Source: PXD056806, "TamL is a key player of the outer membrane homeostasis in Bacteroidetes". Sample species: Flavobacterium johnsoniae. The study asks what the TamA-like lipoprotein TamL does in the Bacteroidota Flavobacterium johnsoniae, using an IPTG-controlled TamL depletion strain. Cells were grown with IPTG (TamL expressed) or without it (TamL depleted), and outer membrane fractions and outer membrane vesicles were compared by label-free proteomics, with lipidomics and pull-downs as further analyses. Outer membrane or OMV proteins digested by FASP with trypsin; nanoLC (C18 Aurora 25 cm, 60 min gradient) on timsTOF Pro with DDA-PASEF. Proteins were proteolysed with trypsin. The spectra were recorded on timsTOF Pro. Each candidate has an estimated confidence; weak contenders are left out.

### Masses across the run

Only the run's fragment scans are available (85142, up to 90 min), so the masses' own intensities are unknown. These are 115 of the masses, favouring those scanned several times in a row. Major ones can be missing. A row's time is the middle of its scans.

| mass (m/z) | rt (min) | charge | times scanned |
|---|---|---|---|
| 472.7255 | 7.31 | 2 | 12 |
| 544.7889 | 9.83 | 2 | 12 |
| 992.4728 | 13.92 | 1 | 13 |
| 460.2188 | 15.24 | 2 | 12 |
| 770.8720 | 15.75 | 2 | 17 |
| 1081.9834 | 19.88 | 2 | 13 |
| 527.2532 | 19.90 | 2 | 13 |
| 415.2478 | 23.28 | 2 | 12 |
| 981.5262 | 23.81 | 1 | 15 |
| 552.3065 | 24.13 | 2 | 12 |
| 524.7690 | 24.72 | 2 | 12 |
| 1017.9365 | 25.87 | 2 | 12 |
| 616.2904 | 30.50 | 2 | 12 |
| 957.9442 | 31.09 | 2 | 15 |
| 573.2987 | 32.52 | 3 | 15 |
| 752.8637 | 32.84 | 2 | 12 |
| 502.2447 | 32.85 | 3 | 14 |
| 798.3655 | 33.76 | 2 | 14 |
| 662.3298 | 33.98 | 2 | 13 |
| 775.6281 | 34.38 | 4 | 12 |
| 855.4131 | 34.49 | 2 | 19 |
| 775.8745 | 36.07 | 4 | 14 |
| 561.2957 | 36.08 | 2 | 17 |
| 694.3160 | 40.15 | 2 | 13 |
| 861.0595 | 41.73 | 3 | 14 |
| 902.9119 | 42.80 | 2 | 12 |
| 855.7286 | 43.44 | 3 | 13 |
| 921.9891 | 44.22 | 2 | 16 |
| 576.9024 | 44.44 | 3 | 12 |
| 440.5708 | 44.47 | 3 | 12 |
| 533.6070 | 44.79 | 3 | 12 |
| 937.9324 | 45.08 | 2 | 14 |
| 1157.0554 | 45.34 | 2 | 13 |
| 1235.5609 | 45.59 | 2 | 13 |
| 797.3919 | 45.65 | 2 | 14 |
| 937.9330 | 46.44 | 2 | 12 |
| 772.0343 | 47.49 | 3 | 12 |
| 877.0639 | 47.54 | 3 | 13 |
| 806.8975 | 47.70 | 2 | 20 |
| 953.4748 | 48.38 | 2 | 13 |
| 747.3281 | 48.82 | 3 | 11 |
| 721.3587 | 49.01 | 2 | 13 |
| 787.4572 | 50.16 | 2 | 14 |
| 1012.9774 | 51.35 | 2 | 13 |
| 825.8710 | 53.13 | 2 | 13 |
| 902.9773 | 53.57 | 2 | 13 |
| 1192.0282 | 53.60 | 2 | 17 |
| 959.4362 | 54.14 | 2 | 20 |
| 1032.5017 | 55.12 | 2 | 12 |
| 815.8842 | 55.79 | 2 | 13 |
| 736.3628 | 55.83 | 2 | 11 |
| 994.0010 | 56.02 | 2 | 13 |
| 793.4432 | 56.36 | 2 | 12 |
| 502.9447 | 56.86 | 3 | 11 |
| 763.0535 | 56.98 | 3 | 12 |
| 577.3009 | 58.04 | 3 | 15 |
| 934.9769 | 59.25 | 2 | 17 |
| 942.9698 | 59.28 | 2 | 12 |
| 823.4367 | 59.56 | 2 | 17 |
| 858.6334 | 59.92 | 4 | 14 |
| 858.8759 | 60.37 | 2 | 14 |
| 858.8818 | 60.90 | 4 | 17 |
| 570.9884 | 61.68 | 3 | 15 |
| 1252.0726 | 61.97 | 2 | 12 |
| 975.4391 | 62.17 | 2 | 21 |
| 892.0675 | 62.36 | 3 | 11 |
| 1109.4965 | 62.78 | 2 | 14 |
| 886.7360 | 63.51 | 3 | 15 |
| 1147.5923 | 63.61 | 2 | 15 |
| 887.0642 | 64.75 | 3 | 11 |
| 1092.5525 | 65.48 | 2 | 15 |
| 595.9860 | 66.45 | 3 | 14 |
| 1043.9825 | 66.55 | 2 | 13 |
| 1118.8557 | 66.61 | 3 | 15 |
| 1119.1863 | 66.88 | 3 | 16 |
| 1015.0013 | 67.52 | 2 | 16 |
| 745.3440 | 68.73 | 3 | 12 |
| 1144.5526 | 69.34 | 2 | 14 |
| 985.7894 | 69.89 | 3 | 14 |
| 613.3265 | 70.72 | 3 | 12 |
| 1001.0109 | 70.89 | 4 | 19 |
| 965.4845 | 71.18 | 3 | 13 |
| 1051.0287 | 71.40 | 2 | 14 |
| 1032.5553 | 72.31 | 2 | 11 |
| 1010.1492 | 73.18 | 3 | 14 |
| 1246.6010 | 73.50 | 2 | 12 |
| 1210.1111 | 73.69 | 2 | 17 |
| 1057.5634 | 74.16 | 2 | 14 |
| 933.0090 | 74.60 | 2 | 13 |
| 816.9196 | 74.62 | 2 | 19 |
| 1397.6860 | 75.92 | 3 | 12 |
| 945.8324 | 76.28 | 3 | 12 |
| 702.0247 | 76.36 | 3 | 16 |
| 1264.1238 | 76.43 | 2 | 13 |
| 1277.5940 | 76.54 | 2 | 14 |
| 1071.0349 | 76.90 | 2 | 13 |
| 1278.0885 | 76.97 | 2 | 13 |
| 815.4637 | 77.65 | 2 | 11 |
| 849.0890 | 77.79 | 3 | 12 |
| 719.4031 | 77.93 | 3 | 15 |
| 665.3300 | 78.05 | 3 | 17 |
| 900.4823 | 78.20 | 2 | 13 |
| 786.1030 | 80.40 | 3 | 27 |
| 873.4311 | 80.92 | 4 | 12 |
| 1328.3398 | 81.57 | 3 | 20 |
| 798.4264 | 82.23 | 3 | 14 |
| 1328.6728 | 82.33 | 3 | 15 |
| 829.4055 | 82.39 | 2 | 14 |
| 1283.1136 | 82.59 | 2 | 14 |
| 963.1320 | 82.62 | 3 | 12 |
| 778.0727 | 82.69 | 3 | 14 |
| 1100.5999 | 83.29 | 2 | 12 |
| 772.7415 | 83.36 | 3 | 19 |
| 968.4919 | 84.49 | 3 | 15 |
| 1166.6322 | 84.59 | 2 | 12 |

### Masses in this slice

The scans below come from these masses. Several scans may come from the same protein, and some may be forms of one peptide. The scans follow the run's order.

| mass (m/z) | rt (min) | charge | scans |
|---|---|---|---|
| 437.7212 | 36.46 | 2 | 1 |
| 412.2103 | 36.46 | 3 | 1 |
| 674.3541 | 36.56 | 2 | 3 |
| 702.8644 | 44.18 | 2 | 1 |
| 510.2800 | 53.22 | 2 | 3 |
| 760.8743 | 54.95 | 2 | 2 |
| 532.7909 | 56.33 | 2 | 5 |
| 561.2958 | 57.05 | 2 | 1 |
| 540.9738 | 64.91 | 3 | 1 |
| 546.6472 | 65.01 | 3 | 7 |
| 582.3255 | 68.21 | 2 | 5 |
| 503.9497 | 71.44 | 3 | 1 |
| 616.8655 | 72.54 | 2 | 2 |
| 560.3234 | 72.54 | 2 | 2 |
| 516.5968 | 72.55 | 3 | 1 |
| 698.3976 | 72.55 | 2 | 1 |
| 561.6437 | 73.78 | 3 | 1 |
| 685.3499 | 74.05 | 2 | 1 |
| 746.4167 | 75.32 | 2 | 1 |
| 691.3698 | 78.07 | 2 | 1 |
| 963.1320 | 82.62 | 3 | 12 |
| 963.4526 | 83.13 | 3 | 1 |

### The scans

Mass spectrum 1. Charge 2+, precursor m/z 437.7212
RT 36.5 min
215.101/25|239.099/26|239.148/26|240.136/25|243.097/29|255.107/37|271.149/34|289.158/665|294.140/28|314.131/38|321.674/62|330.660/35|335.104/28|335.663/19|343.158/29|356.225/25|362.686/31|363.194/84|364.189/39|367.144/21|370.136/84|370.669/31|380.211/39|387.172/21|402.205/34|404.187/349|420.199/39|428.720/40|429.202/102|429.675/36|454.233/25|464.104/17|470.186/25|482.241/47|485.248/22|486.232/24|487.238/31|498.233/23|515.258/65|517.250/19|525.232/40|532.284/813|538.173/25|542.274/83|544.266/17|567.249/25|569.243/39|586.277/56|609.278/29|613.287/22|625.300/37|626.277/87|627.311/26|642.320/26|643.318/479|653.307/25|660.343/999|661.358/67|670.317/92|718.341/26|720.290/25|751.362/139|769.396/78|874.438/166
Interpreted peaks: 660.343 = y5, 532.284 = y4, 289.158 = y2, 643.318 = y5-NH3, 404.187 = y3, 874.438 = parent, 429.202 = parent-NH3^2, 515.258 = y4-NH3, 321.674 = y5-H2O^2, 586.277 = b5, 428.720 = parent-H2O^2, 380.211 = y6^2, 569.243 = b5-NH3, 271.149 = y2-H2O, 343.158 = b3, 642.320 = y5-H2O, 215.101 = b2, 356.225 = VQK internal, 454.233 = b4-NH3
Peptide call: DVQKDNR
Match confidence: 98%
Source protein: Porin (Fjoh_1779, A5FJ03)

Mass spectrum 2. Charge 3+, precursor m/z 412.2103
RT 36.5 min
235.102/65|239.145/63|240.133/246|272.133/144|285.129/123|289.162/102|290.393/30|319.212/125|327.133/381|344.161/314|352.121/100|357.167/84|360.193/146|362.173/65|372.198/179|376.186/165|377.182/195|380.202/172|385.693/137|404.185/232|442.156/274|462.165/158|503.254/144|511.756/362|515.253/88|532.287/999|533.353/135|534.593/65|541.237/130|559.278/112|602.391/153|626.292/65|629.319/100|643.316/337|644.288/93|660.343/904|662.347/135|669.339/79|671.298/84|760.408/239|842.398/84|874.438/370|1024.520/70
Relative to scan 1, this peptide measures about 360.18 Da heavier. The peaks in common include that scan's y2, y3, y4, y5 and y6^2.
Interpreted peaks: 532.287 = y4, 660.343 = y5, 874.438 = y7, 643.316 = y5-NH3, 344.161 = b3-NH3, 404.185 = y3, 380.202 = y6^2, 272.133 = y2-NH3, 289.162 = y2, 515.253 = y4-NH3, 362.173 = VFD internal
Peptide call: NVFDVQKDNR
Match confidence: 99%
Source protein: Porin (Fjoh_1779, A5FJ03)

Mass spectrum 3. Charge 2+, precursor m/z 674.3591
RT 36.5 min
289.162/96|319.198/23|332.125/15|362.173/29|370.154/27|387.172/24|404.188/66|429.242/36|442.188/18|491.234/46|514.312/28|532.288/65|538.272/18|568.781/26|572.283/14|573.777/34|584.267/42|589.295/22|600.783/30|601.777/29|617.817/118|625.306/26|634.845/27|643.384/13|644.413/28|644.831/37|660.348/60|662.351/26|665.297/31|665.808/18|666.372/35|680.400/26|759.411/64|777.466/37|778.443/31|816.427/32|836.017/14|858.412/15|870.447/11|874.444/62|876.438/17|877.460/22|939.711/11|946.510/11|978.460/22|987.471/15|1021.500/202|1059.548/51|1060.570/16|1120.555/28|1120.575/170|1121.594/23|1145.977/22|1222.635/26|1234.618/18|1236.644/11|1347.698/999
Against scan 2, this peptide measures about 113.09 Da heavier. Recurring here: scan 2's y2, y3, y4, y5 and y7.
Interpreted peaks: 1347.698 = parent, 1021.500 = y8, 1120.575 = y9, 617.817 = y10^2, 289.162 = y2, 404.188 = y3, 532.288 = y4, 759.411 = y6, 874.444 = y7, 660.348 = y5, 1059.548 = b9, 816.427 = b7, 362.173 = VFD internal, 589.295 = b5, 1234.618 = y10
Peptide call: INVFDVQKDNR
Match confidence: 99%
Source protein: Porin (Fjoh_1779, A5FJ03)

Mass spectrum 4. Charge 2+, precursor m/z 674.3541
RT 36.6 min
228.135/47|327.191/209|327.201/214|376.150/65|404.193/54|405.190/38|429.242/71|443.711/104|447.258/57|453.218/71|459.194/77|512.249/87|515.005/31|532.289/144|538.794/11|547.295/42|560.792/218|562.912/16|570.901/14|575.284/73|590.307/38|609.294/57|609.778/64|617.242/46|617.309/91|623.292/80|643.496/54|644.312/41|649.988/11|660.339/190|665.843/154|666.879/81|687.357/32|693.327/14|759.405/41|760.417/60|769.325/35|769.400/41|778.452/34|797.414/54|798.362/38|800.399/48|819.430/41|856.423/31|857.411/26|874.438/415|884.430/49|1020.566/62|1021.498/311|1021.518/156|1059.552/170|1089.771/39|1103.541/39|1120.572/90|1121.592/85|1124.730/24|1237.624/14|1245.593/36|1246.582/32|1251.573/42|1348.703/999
Same precursor as scan 3 and at about the same time. Shared peaks include scan 3's b9, y3, y4, y5, y6, y7, y8 and y9.
Interpreted peaks: 874.438 = y7, 1021.498 = y8, 560.792 = y9^2, 327.201 = b3, 660.339 = y5, 1059.552 = b9, 665.843 = parent-NH3^2, 532.289 = y4, 1120.572 = y9, 609.294 = y10-NH3^2, 404.193 = y3, 228.135 = b2, 759.405 = y6, 1103.541 = y9-NH3, 856.423 = y7-H2O, 857.411 = y7-NH3
Peptide call: INVFDVQKDNR
Match confidence: 99%
Source protein: Porin (Fjoh_1779, A5FJ03)

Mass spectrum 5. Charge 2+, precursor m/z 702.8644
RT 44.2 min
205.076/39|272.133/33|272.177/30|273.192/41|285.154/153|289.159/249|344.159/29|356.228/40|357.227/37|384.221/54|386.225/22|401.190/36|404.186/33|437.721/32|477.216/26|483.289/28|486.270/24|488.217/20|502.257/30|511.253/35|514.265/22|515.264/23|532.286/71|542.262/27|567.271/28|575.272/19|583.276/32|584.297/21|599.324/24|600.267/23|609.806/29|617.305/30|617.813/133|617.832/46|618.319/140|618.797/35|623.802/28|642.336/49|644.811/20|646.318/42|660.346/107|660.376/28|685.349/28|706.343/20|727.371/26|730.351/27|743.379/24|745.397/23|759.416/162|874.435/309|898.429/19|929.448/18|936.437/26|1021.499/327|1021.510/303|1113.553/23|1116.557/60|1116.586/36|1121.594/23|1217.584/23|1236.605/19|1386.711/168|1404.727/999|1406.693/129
Compared with scan 3, the neutral mass is about 57.01 Da heavier. Recurring here: scan 3's y2, y3, y4, y5, y6, y7, y8 and y10^2. Shifted by that mass: that scan's b5 to 646.318 (b6 here), b9 to 1116.557 (b10 here).
Interpreted peaks: 1404.727 = parent, 874.435 = y7, 1021.510 = y8, 289.159 = y2, 759.416 = y6, 285.154 = b3, 618.319 = a6, 617.813 = y10^2, 660.346 = y5, 532.286 = y4, 1116.557 = b10, 384.221 = b4, 642.336 = y5-H2O, 646.318 = b6, 356.228 = a4, 511.253 = y8^2, 272.133 = y2-NH3, 404.186 = y3, 437.721 = y7^2, 502.257 = y8-H2O^2, 727.371 = b7-H2O, 515.264 = y4-NH3, 745.397 = b7, 1217.584 = y10-NH3, 514.265 = b5-NH3
Peptide call: GINVFDVQKDNR
Match confidence: 99%
Source protein: Porin (Fjoh_1779, A5FJ03)

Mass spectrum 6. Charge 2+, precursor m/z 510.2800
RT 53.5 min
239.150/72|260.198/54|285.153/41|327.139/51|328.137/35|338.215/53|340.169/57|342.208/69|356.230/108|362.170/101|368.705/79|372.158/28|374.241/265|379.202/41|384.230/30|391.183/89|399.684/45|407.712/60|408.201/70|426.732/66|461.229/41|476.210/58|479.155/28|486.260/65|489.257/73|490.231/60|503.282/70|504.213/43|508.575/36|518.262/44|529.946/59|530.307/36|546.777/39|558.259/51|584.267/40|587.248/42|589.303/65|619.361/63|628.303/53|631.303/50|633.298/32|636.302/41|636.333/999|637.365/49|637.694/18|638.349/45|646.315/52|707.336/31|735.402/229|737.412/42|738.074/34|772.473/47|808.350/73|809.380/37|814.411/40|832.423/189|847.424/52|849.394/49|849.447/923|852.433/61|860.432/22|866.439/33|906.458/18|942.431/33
Relative to scan 5, the neutral mass is about 385.17 Da lighter. Shared peaks include that scan's b3, b4 and b6. Shifted by that mass: that scan's y6 to 374.241 (y3 here), y8 to 636.333 (y5 here).
Interpreted peaks: 636.333 = y5, 849.447 = y7, 374.241 = y3, 735.402 = y6, 832.423 = y7-NH3, 356.230 = y3-H2O, 362.170 = VFD internal, 490.231 = FDVQ internal, 476.210 = NVFD internal, 628.303 = b6-H2O, 646.315 = b6, 285.153 = b3, 384.230 = b4
Peptide call: GINVFDVQK
Match confidence: 95%
Source protein: Porin (Fjoh_1779, A5FJ03)

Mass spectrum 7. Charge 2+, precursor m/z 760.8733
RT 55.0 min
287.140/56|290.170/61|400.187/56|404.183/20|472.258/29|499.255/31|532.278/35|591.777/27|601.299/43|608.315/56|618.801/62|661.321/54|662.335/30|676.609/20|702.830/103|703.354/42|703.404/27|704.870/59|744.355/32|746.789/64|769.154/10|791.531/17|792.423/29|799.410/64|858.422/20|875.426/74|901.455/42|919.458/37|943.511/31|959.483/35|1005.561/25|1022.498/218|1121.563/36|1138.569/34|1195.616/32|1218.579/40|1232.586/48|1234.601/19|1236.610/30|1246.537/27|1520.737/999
Against scan 5, the neutral mass is about 116.02 Da heavier. The peaks in common include scan 5's y3 and y4. Moved by the same mass: scan 5's b10 to 1232.586 (b11 here), y6 to 875.426 (y7 here).
Interpreted peaks: 1520.737 = parent, 1022.498 = y8, 875.426 = y7, 400.187 = b4, 661.321 = y5, 1232.586 = b11, 703.354 = y12^2, 1218.579 = y10-NH3, 1121.563 = y9, 532.278 = y4, 499.255 = b5, 404.183 = y3
Peptide call: DGINVFDVQ[Deamidated]KDNR
Match confidence: 98%
Source protein: Porin (Fjoh_1779, A5FJ03)

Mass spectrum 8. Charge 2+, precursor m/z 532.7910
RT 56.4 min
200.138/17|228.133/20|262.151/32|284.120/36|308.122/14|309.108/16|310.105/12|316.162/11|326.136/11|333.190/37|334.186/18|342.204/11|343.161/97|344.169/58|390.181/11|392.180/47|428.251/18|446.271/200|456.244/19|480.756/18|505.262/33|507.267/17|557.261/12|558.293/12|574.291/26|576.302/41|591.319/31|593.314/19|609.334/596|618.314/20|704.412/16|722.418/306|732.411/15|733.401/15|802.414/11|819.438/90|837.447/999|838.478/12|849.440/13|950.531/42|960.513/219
Interpreted peaks: 837.447 = y7, 609.334 = y5, 722.418 = y6, 446.271 = y4, 343.161 = b3, 819.438 = y7-H2O, 392.180 = DIY internal, 950.531 = y8, 333.190 = y3, 505.262 = LDIY internal, 262.151 = y2, 591.319 = y5-H2O, 228.133 = b2, 456.244 = b4, 428.251 = a4, 200.138 = a2, 704.412 = y6-H2O, 316.162 = y3-NH3, 326.136 = b3-NH3, 342.204 = LDI internal
Peptide call: NLDIYLASR
Match confidence: 99%
Source protein: Porin (Fjoh_1779, A5FJ03)

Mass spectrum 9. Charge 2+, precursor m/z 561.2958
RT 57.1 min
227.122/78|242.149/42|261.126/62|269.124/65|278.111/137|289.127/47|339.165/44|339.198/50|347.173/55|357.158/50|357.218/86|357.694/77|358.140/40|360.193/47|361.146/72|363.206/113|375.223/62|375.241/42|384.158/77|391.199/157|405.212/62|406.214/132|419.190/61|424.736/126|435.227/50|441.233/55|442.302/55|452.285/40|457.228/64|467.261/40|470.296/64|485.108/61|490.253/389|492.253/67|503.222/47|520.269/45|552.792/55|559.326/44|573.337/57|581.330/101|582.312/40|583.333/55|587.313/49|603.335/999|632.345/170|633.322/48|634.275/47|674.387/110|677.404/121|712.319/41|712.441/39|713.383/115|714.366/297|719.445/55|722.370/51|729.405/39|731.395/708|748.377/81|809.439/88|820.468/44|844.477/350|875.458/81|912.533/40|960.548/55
Interpreted peaks: 603.335 = y5, 731.395 = y6, 490.253 = y4, 844.477 = y7, 714.366 = y6-NH3, 632.345 = b6, 391.199 = b4, 278.111 = b3, 713.383 = y6-H2O, 363.206 = a4, 357.218 = y3-H2O, 875.458 = b8, 357.694 = y6-NH3^2, 470.296 = IDKL internal, 375.223 = y3, 405.212 = YLQ internal, 552.792 = parent-NH3^2, 242.149 = LQ internal
Peptide call: GGYLQIDKLD
Match confidence: 99%
Source protein: Porin (Fjoh_1779, A5FJ03)

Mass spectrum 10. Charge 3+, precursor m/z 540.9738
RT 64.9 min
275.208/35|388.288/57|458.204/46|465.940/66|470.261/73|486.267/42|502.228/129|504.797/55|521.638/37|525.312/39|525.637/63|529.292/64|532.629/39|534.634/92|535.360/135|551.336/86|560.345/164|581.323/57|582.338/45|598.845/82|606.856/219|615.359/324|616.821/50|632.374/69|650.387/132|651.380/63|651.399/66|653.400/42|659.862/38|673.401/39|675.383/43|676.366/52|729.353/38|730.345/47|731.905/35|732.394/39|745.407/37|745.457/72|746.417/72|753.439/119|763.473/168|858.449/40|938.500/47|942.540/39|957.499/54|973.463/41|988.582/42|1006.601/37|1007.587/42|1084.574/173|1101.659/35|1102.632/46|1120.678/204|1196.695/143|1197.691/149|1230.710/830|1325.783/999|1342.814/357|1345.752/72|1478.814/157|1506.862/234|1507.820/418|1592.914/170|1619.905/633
Interpreted peaks: 1325.783 = y11-H2O, 1230.710 = y10, 1506.862 = y12, 606.856 = y10-H2O^2, 763.473 = y6, 560.345 = y9^2, 535.360 = y4, 650.387 = y5, 502.228 = b5, 551.336 = y9-H2O^2, 745.457 = y6-H2O, 632.374 = y5-H2O, 388.288 = y3, 730.345 = b7, 1102.632 = y9-NH3, 486.267 = b9^2, 988.582 = y8-H2O, 858.449 = b8, 745.407 = y12-NH3^2, 1006.601 = y8, 1101.659 = y9-H2O, 275.208 = y2
Peptide call: GGYLQ[Ammonia-loss]IDKLDFIKK
Match confidence: 70%
Source protein: Porin (Fjoh_1779, A5FJ03), if the peptide is right

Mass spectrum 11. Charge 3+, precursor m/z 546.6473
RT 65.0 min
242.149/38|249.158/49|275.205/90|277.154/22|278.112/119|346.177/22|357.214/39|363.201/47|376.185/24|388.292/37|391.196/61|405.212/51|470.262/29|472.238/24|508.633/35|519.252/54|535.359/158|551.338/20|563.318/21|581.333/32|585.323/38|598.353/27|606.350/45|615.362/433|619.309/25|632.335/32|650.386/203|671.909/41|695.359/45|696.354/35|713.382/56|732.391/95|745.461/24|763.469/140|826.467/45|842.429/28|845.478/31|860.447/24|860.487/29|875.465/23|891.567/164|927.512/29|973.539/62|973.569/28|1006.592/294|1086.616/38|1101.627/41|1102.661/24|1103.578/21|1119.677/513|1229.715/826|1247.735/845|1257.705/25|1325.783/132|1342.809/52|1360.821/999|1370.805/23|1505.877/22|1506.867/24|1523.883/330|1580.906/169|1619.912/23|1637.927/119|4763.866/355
Compared with scan 9, the neutral mass is about 516.34 Da heavier. Recurring here: scan 9's b3, b4, b6 and b8. Moved by the same mass: that scan's y3 to 891.567 (y7 here), y4 to 1006.592 (y8 here), y5 to 1119.677 (y9 here), y6 to 1247.735 (y10 here), y7 to 1360.821 (y11 here).
Interpreted peaks: 1360.821 = y11, 1247.735 = y10, 1229.715 = y10-H2O, 1119.677 = y9, 615.362 = y10-H2O^2, 1523.883 = y12, 1006.592 = y8, 650.386 = y5, 1580.906 = y13, 891.567 = y7, 535.359 = y4, 763.469 = y6, 1637.927 = parent, 278.112 = b3, 275.205 = y2, 391.196 = b4, 519.252 = b5, 1342.809 = y11-H2O, 405.212 = YLQ internal, 249.158 = YL-CO internal, 363.201 = a4, 671.909 = y11-H2O^2, 357.214 = IDK internal, 242.149 = LQ internal, 388.292 = y3, 508.633 = y12^3, 632.335 = b6, 470.262 = LQID internal, 376.185 = LDF internal, 1102.661 = y9-NH3, 1506.867 = y12-NH3, 745.461 = y6-H2O, 472.238 = DKLD internal, 875.465 = b8, 277.154 = YL internal, 1505.877 = y12-H2O, 1103.578 = b10, 551.338 = y9-H2O^2
Peptide call: GGYLQIDKLDFIKK
Match confidence: 99%
Source protein: Porin (Fjoh_1779, A5FJ03)

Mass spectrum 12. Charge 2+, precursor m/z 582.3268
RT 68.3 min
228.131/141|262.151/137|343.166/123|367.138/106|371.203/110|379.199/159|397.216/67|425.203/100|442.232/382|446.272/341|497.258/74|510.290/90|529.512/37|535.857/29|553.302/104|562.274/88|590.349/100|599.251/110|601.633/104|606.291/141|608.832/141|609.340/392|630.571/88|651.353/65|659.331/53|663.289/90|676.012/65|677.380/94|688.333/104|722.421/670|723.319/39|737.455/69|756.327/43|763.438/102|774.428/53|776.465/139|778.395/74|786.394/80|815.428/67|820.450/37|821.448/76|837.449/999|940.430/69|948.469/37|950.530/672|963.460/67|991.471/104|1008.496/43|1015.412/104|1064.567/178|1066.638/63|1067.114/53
Relative to scan 8, the neutral mass is about 99.07 Da heavier. The peaks in common include scan 8's y2, y4, y5, y6, y7 and y8. Moved by the same mass: that scan's b3 to 442.232 (b4 here).
Interpreted peaks: 837.449 = y7, 950.530 = y8, 722.421 = y6, 609.340 = y5, 442.232 = b4, 446.272 = y4, 1064.567 = y9, 262.151 = y2, 425.203 = b4-NH3
Peptide call: VNLDIYLASR
Match confidence: 99%
Source protein: Porin (Fjoh_1779, A5FJ03)

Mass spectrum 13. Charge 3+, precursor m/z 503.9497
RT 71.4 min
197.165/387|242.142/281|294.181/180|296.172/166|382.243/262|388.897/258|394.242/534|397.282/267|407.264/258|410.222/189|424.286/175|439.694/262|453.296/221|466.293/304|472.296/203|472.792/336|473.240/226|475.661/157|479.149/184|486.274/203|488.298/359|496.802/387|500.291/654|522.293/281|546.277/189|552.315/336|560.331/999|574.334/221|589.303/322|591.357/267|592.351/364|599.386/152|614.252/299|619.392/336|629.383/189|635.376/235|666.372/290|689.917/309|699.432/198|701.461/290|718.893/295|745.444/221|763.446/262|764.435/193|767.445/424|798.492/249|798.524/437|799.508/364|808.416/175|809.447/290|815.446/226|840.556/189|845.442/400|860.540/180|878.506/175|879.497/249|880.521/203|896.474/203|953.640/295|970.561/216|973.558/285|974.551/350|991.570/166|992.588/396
Relative to scan 11, this peptide measures about 128.09 Da lighter. Moved by the same mass: that scan's y4 to 407.264 (y3 here), y5 to 522.293 (y4 here), y6 to 635.376 (y5 here), y8 to 878.506 (y7 here), y9 to 991.570 (y8 here).
Interpreted peaks: 560.331 = y9^2, 974.551 = y8-NH3, 973.558 = y8-H2O, 522.293 = y4, 382.243 = y6^2, 407.264 = y3, 635.376 = y5, 878.506 = y7, 991.570 = y8
Peptide call: GGYLQIDKLDFIK
Match confidence: 99%
Source protein: Porin (Fjoh_1779, A5FJ03)

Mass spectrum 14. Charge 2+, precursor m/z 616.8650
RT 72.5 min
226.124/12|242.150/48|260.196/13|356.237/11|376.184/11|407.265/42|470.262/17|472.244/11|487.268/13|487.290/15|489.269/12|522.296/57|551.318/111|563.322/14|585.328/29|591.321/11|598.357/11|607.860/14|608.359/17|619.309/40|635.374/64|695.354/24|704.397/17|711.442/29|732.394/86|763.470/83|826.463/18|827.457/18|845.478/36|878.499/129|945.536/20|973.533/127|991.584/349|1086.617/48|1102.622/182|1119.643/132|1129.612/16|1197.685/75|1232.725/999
Relative to scan 13, the neutral mass is about 277.11 Da lighter. Shared peaks include that scan's y3, y4, y5, y7 and y8.
Interpreted peaks: 1232.725 = parent, 991.584 = y8, 1102.622 = y9-NH3, 1119.643 = y9, 878.499 = y7, 973.533 = b8, 551.318 = y9-H2O^2, 763.470 = y6, 635.374 = y5, 522.296 = y4, 1086.617 = b9, 242.150 = b2, 407.265 = y3, 711.442 = b6, 945.536 = a8, 826.463 = b7, 608.359 = parent-NH3^2, 470.262 = b4, 487.290 = y8-H2O^2, 607.860 = parent-H2O^2, 260.196 = y2, 487.268 = b8^2, 489.269 = LDFI internal, 376.184 = LDF internal, 598.357 = b5
Peptide call: LQIDKLDFIK
Match confidence: 99%
Source protein: Porin (Fjoh_1779, A5FJ03)

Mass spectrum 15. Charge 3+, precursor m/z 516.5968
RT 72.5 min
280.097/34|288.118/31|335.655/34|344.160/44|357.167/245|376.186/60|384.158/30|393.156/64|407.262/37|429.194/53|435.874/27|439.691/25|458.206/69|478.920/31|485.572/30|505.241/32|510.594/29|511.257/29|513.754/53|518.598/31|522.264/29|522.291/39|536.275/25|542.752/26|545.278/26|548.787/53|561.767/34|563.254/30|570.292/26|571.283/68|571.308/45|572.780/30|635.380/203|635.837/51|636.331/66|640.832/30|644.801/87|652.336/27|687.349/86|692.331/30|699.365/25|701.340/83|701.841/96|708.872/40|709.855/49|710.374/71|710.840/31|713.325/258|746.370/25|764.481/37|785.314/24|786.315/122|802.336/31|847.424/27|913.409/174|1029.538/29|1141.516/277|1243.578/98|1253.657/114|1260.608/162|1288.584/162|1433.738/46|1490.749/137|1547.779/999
Compared with scan 13, the neutral mass is about 37.94 Da heavier. Recurring here: that scan's y3, y4 and y5.
Interpreted peaks: 1547.779 = parent, 1141.516 = b10, 635.380 = y5, 913.409 = b8, 1288.584 = b11, 1490.749 = y12, 1253.657 = y10-NH3, 701.841 = b12^2 iso1, 644.801 = b11^2, 701.340 = b12^2, 376.186 = LDF internal, 513.754 = b9^2, 635.837 = y10^2, 1433.738 = y11, 522.291 = y4, 407.262 = y3, 505.241 = b9-NH3^2, 692.331 = b12-H2O^2, 1029.538 = y8, 510.594 = parent-H2O^3, 570.292 = y9-H2O^2, 785.314 = b7
Peptide call: GGYLQIDKLDFIK, carrying a calcium ion in place of two protons (+37.947 Da) at an undetermined site
Match confidence: 90%
Source protein: Porin (Fjoh_1779, A5FJ03)

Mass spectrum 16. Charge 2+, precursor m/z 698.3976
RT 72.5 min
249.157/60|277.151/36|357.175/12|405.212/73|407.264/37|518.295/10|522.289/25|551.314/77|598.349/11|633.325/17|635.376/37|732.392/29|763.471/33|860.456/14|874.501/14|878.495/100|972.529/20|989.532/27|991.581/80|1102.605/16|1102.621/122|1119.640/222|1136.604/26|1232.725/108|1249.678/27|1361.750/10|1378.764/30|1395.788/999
Compared with scan 13, this peptide measures about 114.05 Da lighter. Recurring here: scan 13's y3, y4, y5, y7 and y8.
Interpreted peaks: 1395.788 = parent, 1119.640 = y9, 1102.621 = y9-NH3, 1232.725 = y10, 878.495 = y7, 991.581 = y8, 551.314 = y9-H2O^2, 405.212 = b3, 249.157 = a2, 407.264 = y3, 635.376 = y5, 277.151 = b2, 763.471 = y6, 989.532 = b8, 1249.678 = b10, 1136.604 = b9, 522.289 = y4, 633.325 = b5, 874.501 = b7, 357.175 = QID internal, 518.295 = b4
Peptide call: YLQIDKLDFIK
Match confidence: 99%
Source protein: Porin (Fjoh_1779, A5FJ03)

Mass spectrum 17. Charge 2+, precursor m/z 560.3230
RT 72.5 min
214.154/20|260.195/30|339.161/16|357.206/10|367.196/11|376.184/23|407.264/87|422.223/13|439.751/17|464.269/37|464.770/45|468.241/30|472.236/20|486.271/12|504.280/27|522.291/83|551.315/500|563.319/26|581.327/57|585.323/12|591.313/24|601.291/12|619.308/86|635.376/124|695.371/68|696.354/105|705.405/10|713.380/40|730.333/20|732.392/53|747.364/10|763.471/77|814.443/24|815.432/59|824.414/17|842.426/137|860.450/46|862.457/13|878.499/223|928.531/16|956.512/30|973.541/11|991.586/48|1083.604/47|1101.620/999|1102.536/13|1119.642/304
Compared with scan 14, this peptide measures about 113.08 Da lighter. The peaks in common include that scan's y2, y3, y4, y5, y6, y7 and y8. Moved by the same mass: scan 14's b7 to 713.380 (b6 here), b8 to 860.450 (b7 here), b9 to 973.541 (b8 here).
Interpreted peaks: 551.315 = parent-H2O^2, 1119.642 = parent, 878.499 = y7, 842.426 = b7-H2O, 635.376 = y5, 696.354 = b6-NH3, 407.264 = y3, 522.291 = y4, 763.471 = y6, 695.371 = b6-H2O, 581.327 = b5-NH3, 991.586 = y8, 860.450 = b7, 713.380 = b6, 956.512 = b8-NH3, 468.241 = b4-NH3, 260.195 = y2, 504.280 = y4-H2O, 376.184 = LDF internal, 214.154 = a2, 472.236 = DKLD internal, 439.751 = y7^2, 339.161 = b3-H2O, 422.223 = b7-NH3^2, 973.541 = b8
Peptide call: QIDKLDFIK
Match confidence: 99%
Source protein: Porin (Fjoh_1779, A5FJ03)

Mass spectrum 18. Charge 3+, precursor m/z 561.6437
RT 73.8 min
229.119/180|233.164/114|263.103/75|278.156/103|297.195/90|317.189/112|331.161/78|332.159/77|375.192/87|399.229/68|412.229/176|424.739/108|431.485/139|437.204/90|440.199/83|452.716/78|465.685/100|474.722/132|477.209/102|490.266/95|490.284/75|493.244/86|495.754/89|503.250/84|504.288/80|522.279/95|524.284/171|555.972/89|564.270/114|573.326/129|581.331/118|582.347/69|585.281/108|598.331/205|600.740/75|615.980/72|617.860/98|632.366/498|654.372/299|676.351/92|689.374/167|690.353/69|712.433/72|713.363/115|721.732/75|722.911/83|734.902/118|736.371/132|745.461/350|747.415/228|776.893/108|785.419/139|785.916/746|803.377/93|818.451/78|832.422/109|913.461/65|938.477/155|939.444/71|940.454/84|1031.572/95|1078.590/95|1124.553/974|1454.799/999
Interpreted peaks: 1454.799 = y12, 745.461 = b6, 654.372 = y11^2, 229.119 = b2, 412.229 = y7^2, 938.477 = y8, 785.419 = y13^2, 776.893 = y13-NH3^2, 278.156 = y2, 555.972 = parent-NH3^3, 504.288 = b8^2, 399.229 = LADV internal
Peptide call: LDFIKKDFLADVMK
Match confidence: 99%
Source protein: Porin (Fjoh_1779, A5FJ03)

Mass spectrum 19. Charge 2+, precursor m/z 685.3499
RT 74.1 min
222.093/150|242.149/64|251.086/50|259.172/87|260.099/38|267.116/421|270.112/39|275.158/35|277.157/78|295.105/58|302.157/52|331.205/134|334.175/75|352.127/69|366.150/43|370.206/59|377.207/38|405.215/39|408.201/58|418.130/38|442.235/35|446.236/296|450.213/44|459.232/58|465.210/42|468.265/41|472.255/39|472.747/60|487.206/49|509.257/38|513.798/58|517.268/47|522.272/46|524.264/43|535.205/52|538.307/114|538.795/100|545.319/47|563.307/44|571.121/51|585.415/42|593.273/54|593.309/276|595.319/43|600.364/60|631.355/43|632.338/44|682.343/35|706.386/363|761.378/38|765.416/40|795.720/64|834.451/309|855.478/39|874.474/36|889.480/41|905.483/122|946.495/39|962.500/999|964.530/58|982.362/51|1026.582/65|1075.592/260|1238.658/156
Interpreted peaks: 962.500 = y9, 267.116 = a2, 706.386 = y6, 834.451 = y7, 446.236 = y4, 593.309 = y5, 1075.592 = y10, 1238.658 = y11, 331.205 = y3, 905.483 = y8, 538.307 = y10^2, 277.157 = YL internal, 334.175 = YLG internal, 242.149 = QL internal, 472.747 = y9-H2O^2, 370.206 = LGAQ internal, 408.201 = b3, 465.210 = b4, 405.215 = YLGA internal
Peptide call: MYLGAQLFDGVR
Match confidence: 99%
Source protein: Porin (Fjoh_1779, A5FJ03)

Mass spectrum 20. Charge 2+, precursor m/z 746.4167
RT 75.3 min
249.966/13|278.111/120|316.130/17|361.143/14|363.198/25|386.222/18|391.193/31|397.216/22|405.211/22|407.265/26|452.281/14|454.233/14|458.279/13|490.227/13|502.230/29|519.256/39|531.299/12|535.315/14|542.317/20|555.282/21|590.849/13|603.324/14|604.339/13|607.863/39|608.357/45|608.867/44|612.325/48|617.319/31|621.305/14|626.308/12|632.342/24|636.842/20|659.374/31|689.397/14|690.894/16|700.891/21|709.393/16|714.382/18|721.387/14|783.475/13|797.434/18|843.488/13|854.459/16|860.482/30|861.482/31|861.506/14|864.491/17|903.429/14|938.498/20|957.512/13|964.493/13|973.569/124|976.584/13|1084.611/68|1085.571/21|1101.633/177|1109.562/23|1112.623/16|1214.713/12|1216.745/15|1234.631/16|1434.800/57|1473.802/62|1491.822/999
Interpreted peaks: 1491.822 = parent, 1101.633 = y9, 973.569 = y8, 278.111 = b3, 1084.611 = y9-NH3, 1434.800 = y12, 519.256 = b5, 607.863 = y10^2, 861.482 = y7 iso1, 391.193 = b4, 860.482 = y7, 502.230 = b5-NH3, 407.265 = y3, 632.342 = b6, 405.211 = YLQ internal, 1085.571 = b10, 542.317 = y9-H2O^2, 709.393 = y12-NH3^2, 454.233 = DKLD[Dehydrated] internal, 689.397 = y11^2, 1214.713 = y10
Peptide call: GGYLQIDKLD[Dehydrated]FIK
Match confidence: 45%
Other possibilities: GGYLQID[Dehydrated]KLDFIK (prob. 45%)
Source protein: Porin (Fjoh_1779, A5FJ03)

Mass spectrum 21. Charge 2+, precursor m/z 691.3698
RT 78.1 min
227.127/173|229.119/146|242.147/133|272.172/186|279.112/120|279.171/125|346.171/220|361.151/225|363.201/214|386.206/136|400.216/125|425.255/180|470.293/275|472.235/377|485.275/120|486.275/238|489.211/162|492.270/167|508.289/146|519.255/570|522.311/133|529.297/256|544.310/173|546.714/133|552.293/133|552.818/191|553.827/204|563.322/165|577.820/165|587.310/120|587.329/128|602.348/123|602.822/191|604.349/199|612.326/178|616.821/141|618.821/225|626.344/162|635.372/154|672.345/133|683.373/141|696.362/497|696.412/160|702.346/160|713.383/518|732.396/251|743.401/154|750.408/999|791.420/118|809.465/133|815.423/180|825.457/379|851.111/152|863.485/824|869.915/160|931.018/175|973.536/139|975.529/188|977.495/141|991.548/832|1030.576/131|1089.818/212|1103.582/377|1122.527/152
Against scan 11, the neutral mass is about 256.20 Da lighter. The peaks in common include scan 11's b5 and b10. Shifted by that mass: scan 11's y4 to 279.171 (y2 here), y7 to 635.372 (y5 here), y8 to 750.408 (y6 here), y9 to 863.485 (y7 here), y10 to 991.548 (y8 here).
Interpreted peaks: 750.408 = y6, 991.548 = y8, 863.485 = y7, 519.255 = b5, 1103.582 = b10, 732.396 = y6-H2O, 552.818 = y9^2, 544.310 = y9-NH3^2, 635.372 = y5, 616.821 = b11-H2O^2, 973.536 = y8-H2O, 552.293 = b10^2, 279.171 = y2, 485.275 = QIDK internal
Peptide call: GGYLQIDKLDFI
Match confidence: 99%
Source protein: Porin (Fjoh_1779, A5FJ03)

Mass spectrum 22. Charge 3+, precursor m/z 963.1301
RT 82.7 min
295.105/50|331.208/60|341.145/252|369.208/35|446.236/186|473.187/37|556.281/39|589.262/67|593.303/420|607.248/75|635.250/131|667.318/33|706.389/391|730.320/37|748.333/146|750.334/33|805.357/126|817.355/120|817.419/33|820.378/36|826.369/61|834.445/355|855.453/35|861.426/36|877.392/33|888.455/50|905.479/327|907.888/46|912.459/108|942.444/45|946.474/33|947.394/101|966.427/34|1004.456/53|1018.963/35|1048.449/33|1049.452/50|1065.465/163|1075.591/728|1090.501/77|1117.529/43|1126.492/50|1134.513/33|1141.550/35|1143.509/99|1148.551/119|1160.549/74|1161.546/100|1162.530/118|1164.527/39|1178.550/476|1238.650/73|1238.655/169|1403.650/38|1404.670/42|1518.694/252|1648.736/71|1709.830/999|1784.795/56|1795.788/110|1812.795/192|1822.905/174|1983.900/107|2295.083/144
Relative to scan 19, this peptide measures about 1517.68 Da heavier. Shared peaks include scan 19's y3, y4, y5, y6, y7, y8, y10 and y11.
Interpreted peaks: 1709.830 = y16, 1075.591 = y10, 1178.550 = b10, 593.303 = y5, 706.389 = y6, 834.445 = y7, 905.479 = y8, 341.145 = PGAD internal, 1518.694 = b14, 1812.795 = b16, 446.236 = y4, 1822.905 = y17, 1238.655 = y11, 1065.465 = b9, 2295.083 = b21, 635.250 = PGADMY internal, 817.355 = b7, 1795.788 = b16-NH3, 947.394 = b8-NH3, 1161.546 = b10-H2O iso1, 1160.549 = b10-H2O, 589.262 = b5, 331.208 = y3, 1784.795 = a16, 888.455 = y8-NH3, 1403.650 = b13, 1141.550 = y21-NH3^2, 1048.449 = b9-NH3, 817.419 = y7-NH3
Peptide call: LMNTENNFTLPGADMYLGAQLFDGVR
Match confidence: 99%
Source protein: Porin (Fjoh_1779, A5FJ03)

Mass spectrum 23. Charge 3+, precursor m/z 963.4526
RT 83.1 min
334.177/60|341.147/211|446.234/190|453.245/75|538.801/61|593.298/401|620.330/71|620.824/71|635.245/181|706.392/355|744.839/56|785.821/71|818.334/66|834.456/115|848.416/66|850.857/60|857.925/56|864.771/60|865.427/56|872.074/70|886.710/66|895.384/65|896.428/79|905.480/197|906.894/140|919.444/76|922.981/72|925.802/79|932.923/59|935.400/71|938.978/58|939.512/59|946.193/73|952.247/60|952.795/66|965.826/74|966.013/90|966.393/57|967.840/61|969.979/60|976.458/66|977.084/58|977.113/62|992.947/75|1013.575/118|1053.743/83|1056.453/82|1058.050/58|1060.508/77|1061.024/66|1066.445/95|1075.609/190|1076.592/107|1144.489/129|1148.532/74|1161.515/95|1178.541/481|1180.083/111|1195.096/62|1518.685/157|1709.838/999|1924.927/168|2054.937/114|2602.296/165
Interpreted peaks: 1709.838 = y16, 593.298 = y5, 706.392 = y6, 341.147 = PGAD internal, 905.480 = y8, 446.234 = y4, 1075.609 = y10, 635.245 = PGADMY internal, 834.456 = y7, 2054.937 = b19, 1066.445 = b9, 1161.515 = b10-H2O, 453.245 = y8^2, 818.334 = b7, 334.177 = YLG internal
Peptide call: LMNTENN[Deamidated]FTLPGADMYLGAQLFDGVR
Match confidence: 30%
Other possibilities: LMNTEN[Deamidated]NFTLPGADMYLGAQLFDGVR (prob. 30%); LMN[Deamidated]TENNFTLPGADMYLGAQLFDGVR (prob. 25%)
Source protein: Porin (Fjoh_1779, A5FJ03)

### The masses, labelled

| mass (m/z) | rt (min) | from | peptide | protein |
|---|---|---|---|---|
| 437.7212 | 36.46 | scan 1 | DVQKDNR | Porin (A5FJ03) |
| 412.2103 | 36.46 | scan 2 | NVFDVQKDNR | Porin (A5FJ03) |
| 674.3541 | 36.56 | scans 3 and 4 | INVFDVQKDNR | Porin (A5FJ03) |
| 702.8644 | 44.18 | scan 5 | GINVFDVQKDNR | Porin (A5FJ03) |
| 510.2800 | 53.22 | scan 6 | GINVFDVQK | Porin (A5FJ03) |
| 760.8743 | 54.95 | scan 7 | DGINVFDVQ[Deamidated]KDNR | Porin (A5FJ03) |
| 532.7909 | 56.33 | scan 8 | NLDIYLASR | Porin (A5FJ03) |
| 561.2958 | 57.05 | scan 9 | GGYLQIDKLD | Porin (A5FJ03) |
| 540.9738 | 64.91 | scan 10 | GGYLQ[Ammonia-loss]IDKLDFIKK (uncertain) | Porin (A5FJ03), if the peptide is right |
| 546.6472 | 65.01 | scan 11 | GGYLQIDKLDFIKK | Porin (A5FJ03) |
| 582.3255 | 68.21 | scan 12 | VNLDIYLASR | Porin (A5FJ03) |
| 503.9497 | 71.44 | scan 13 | GGYLQIDKLDFIK | Porin (A5FJ03) |
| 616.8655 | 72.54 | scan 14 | LQIDKLDFIK | Porin (A5FJ03) |
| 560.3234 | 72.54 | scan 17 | QIDKLDFIK | Porin (A5FJ03) |
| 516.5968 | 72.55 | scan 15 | GGYLQIDKLDFIK + a calcium ion in place of two protons (+37.947 Da) (site open) | Porin (A5FJ03) |
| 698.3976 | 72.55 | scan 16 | YLQIDKLDFIK | Porin (A5FJ03) |
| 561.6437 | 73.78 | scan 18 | LDFIKKDFLADVMK | Porin (A5FJ03) |
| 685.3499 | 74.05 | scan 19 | MYLGAQLFDGVR | Porin (A5FJ03) |
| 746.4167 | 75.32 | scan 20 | GGYLQIDKLD[Dehydrated]FIK (site uncertain) | Porin (A5FJ03) |
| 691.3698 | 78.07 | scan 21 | GGYLQIDKLDFI | Porin (A5FJ03) |
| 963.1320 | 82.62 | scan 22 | LMNTENNFTLPGADMYLGAQLFDGVR | Porin (A5FJ03) |
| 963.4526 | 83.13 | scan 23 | LMNTENN[Deamidated]FTLPGADMYLGAQLFDGVR (site uncertain) | Porin (A5FJ03) |

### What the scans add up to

- Scans 1, 2, 3, 4, 5, 6, 7, 8, 9, 11, 12, 13, 14, 15, 16, 17, 18, 19, 20, 21, 22 and 23: 18 peptides of Porin (Fjoh_1779, A5FJ03). These scans cover residues 35-47, 97-132 and 141-162 of its 483 residues. Scan 10 may belong here too.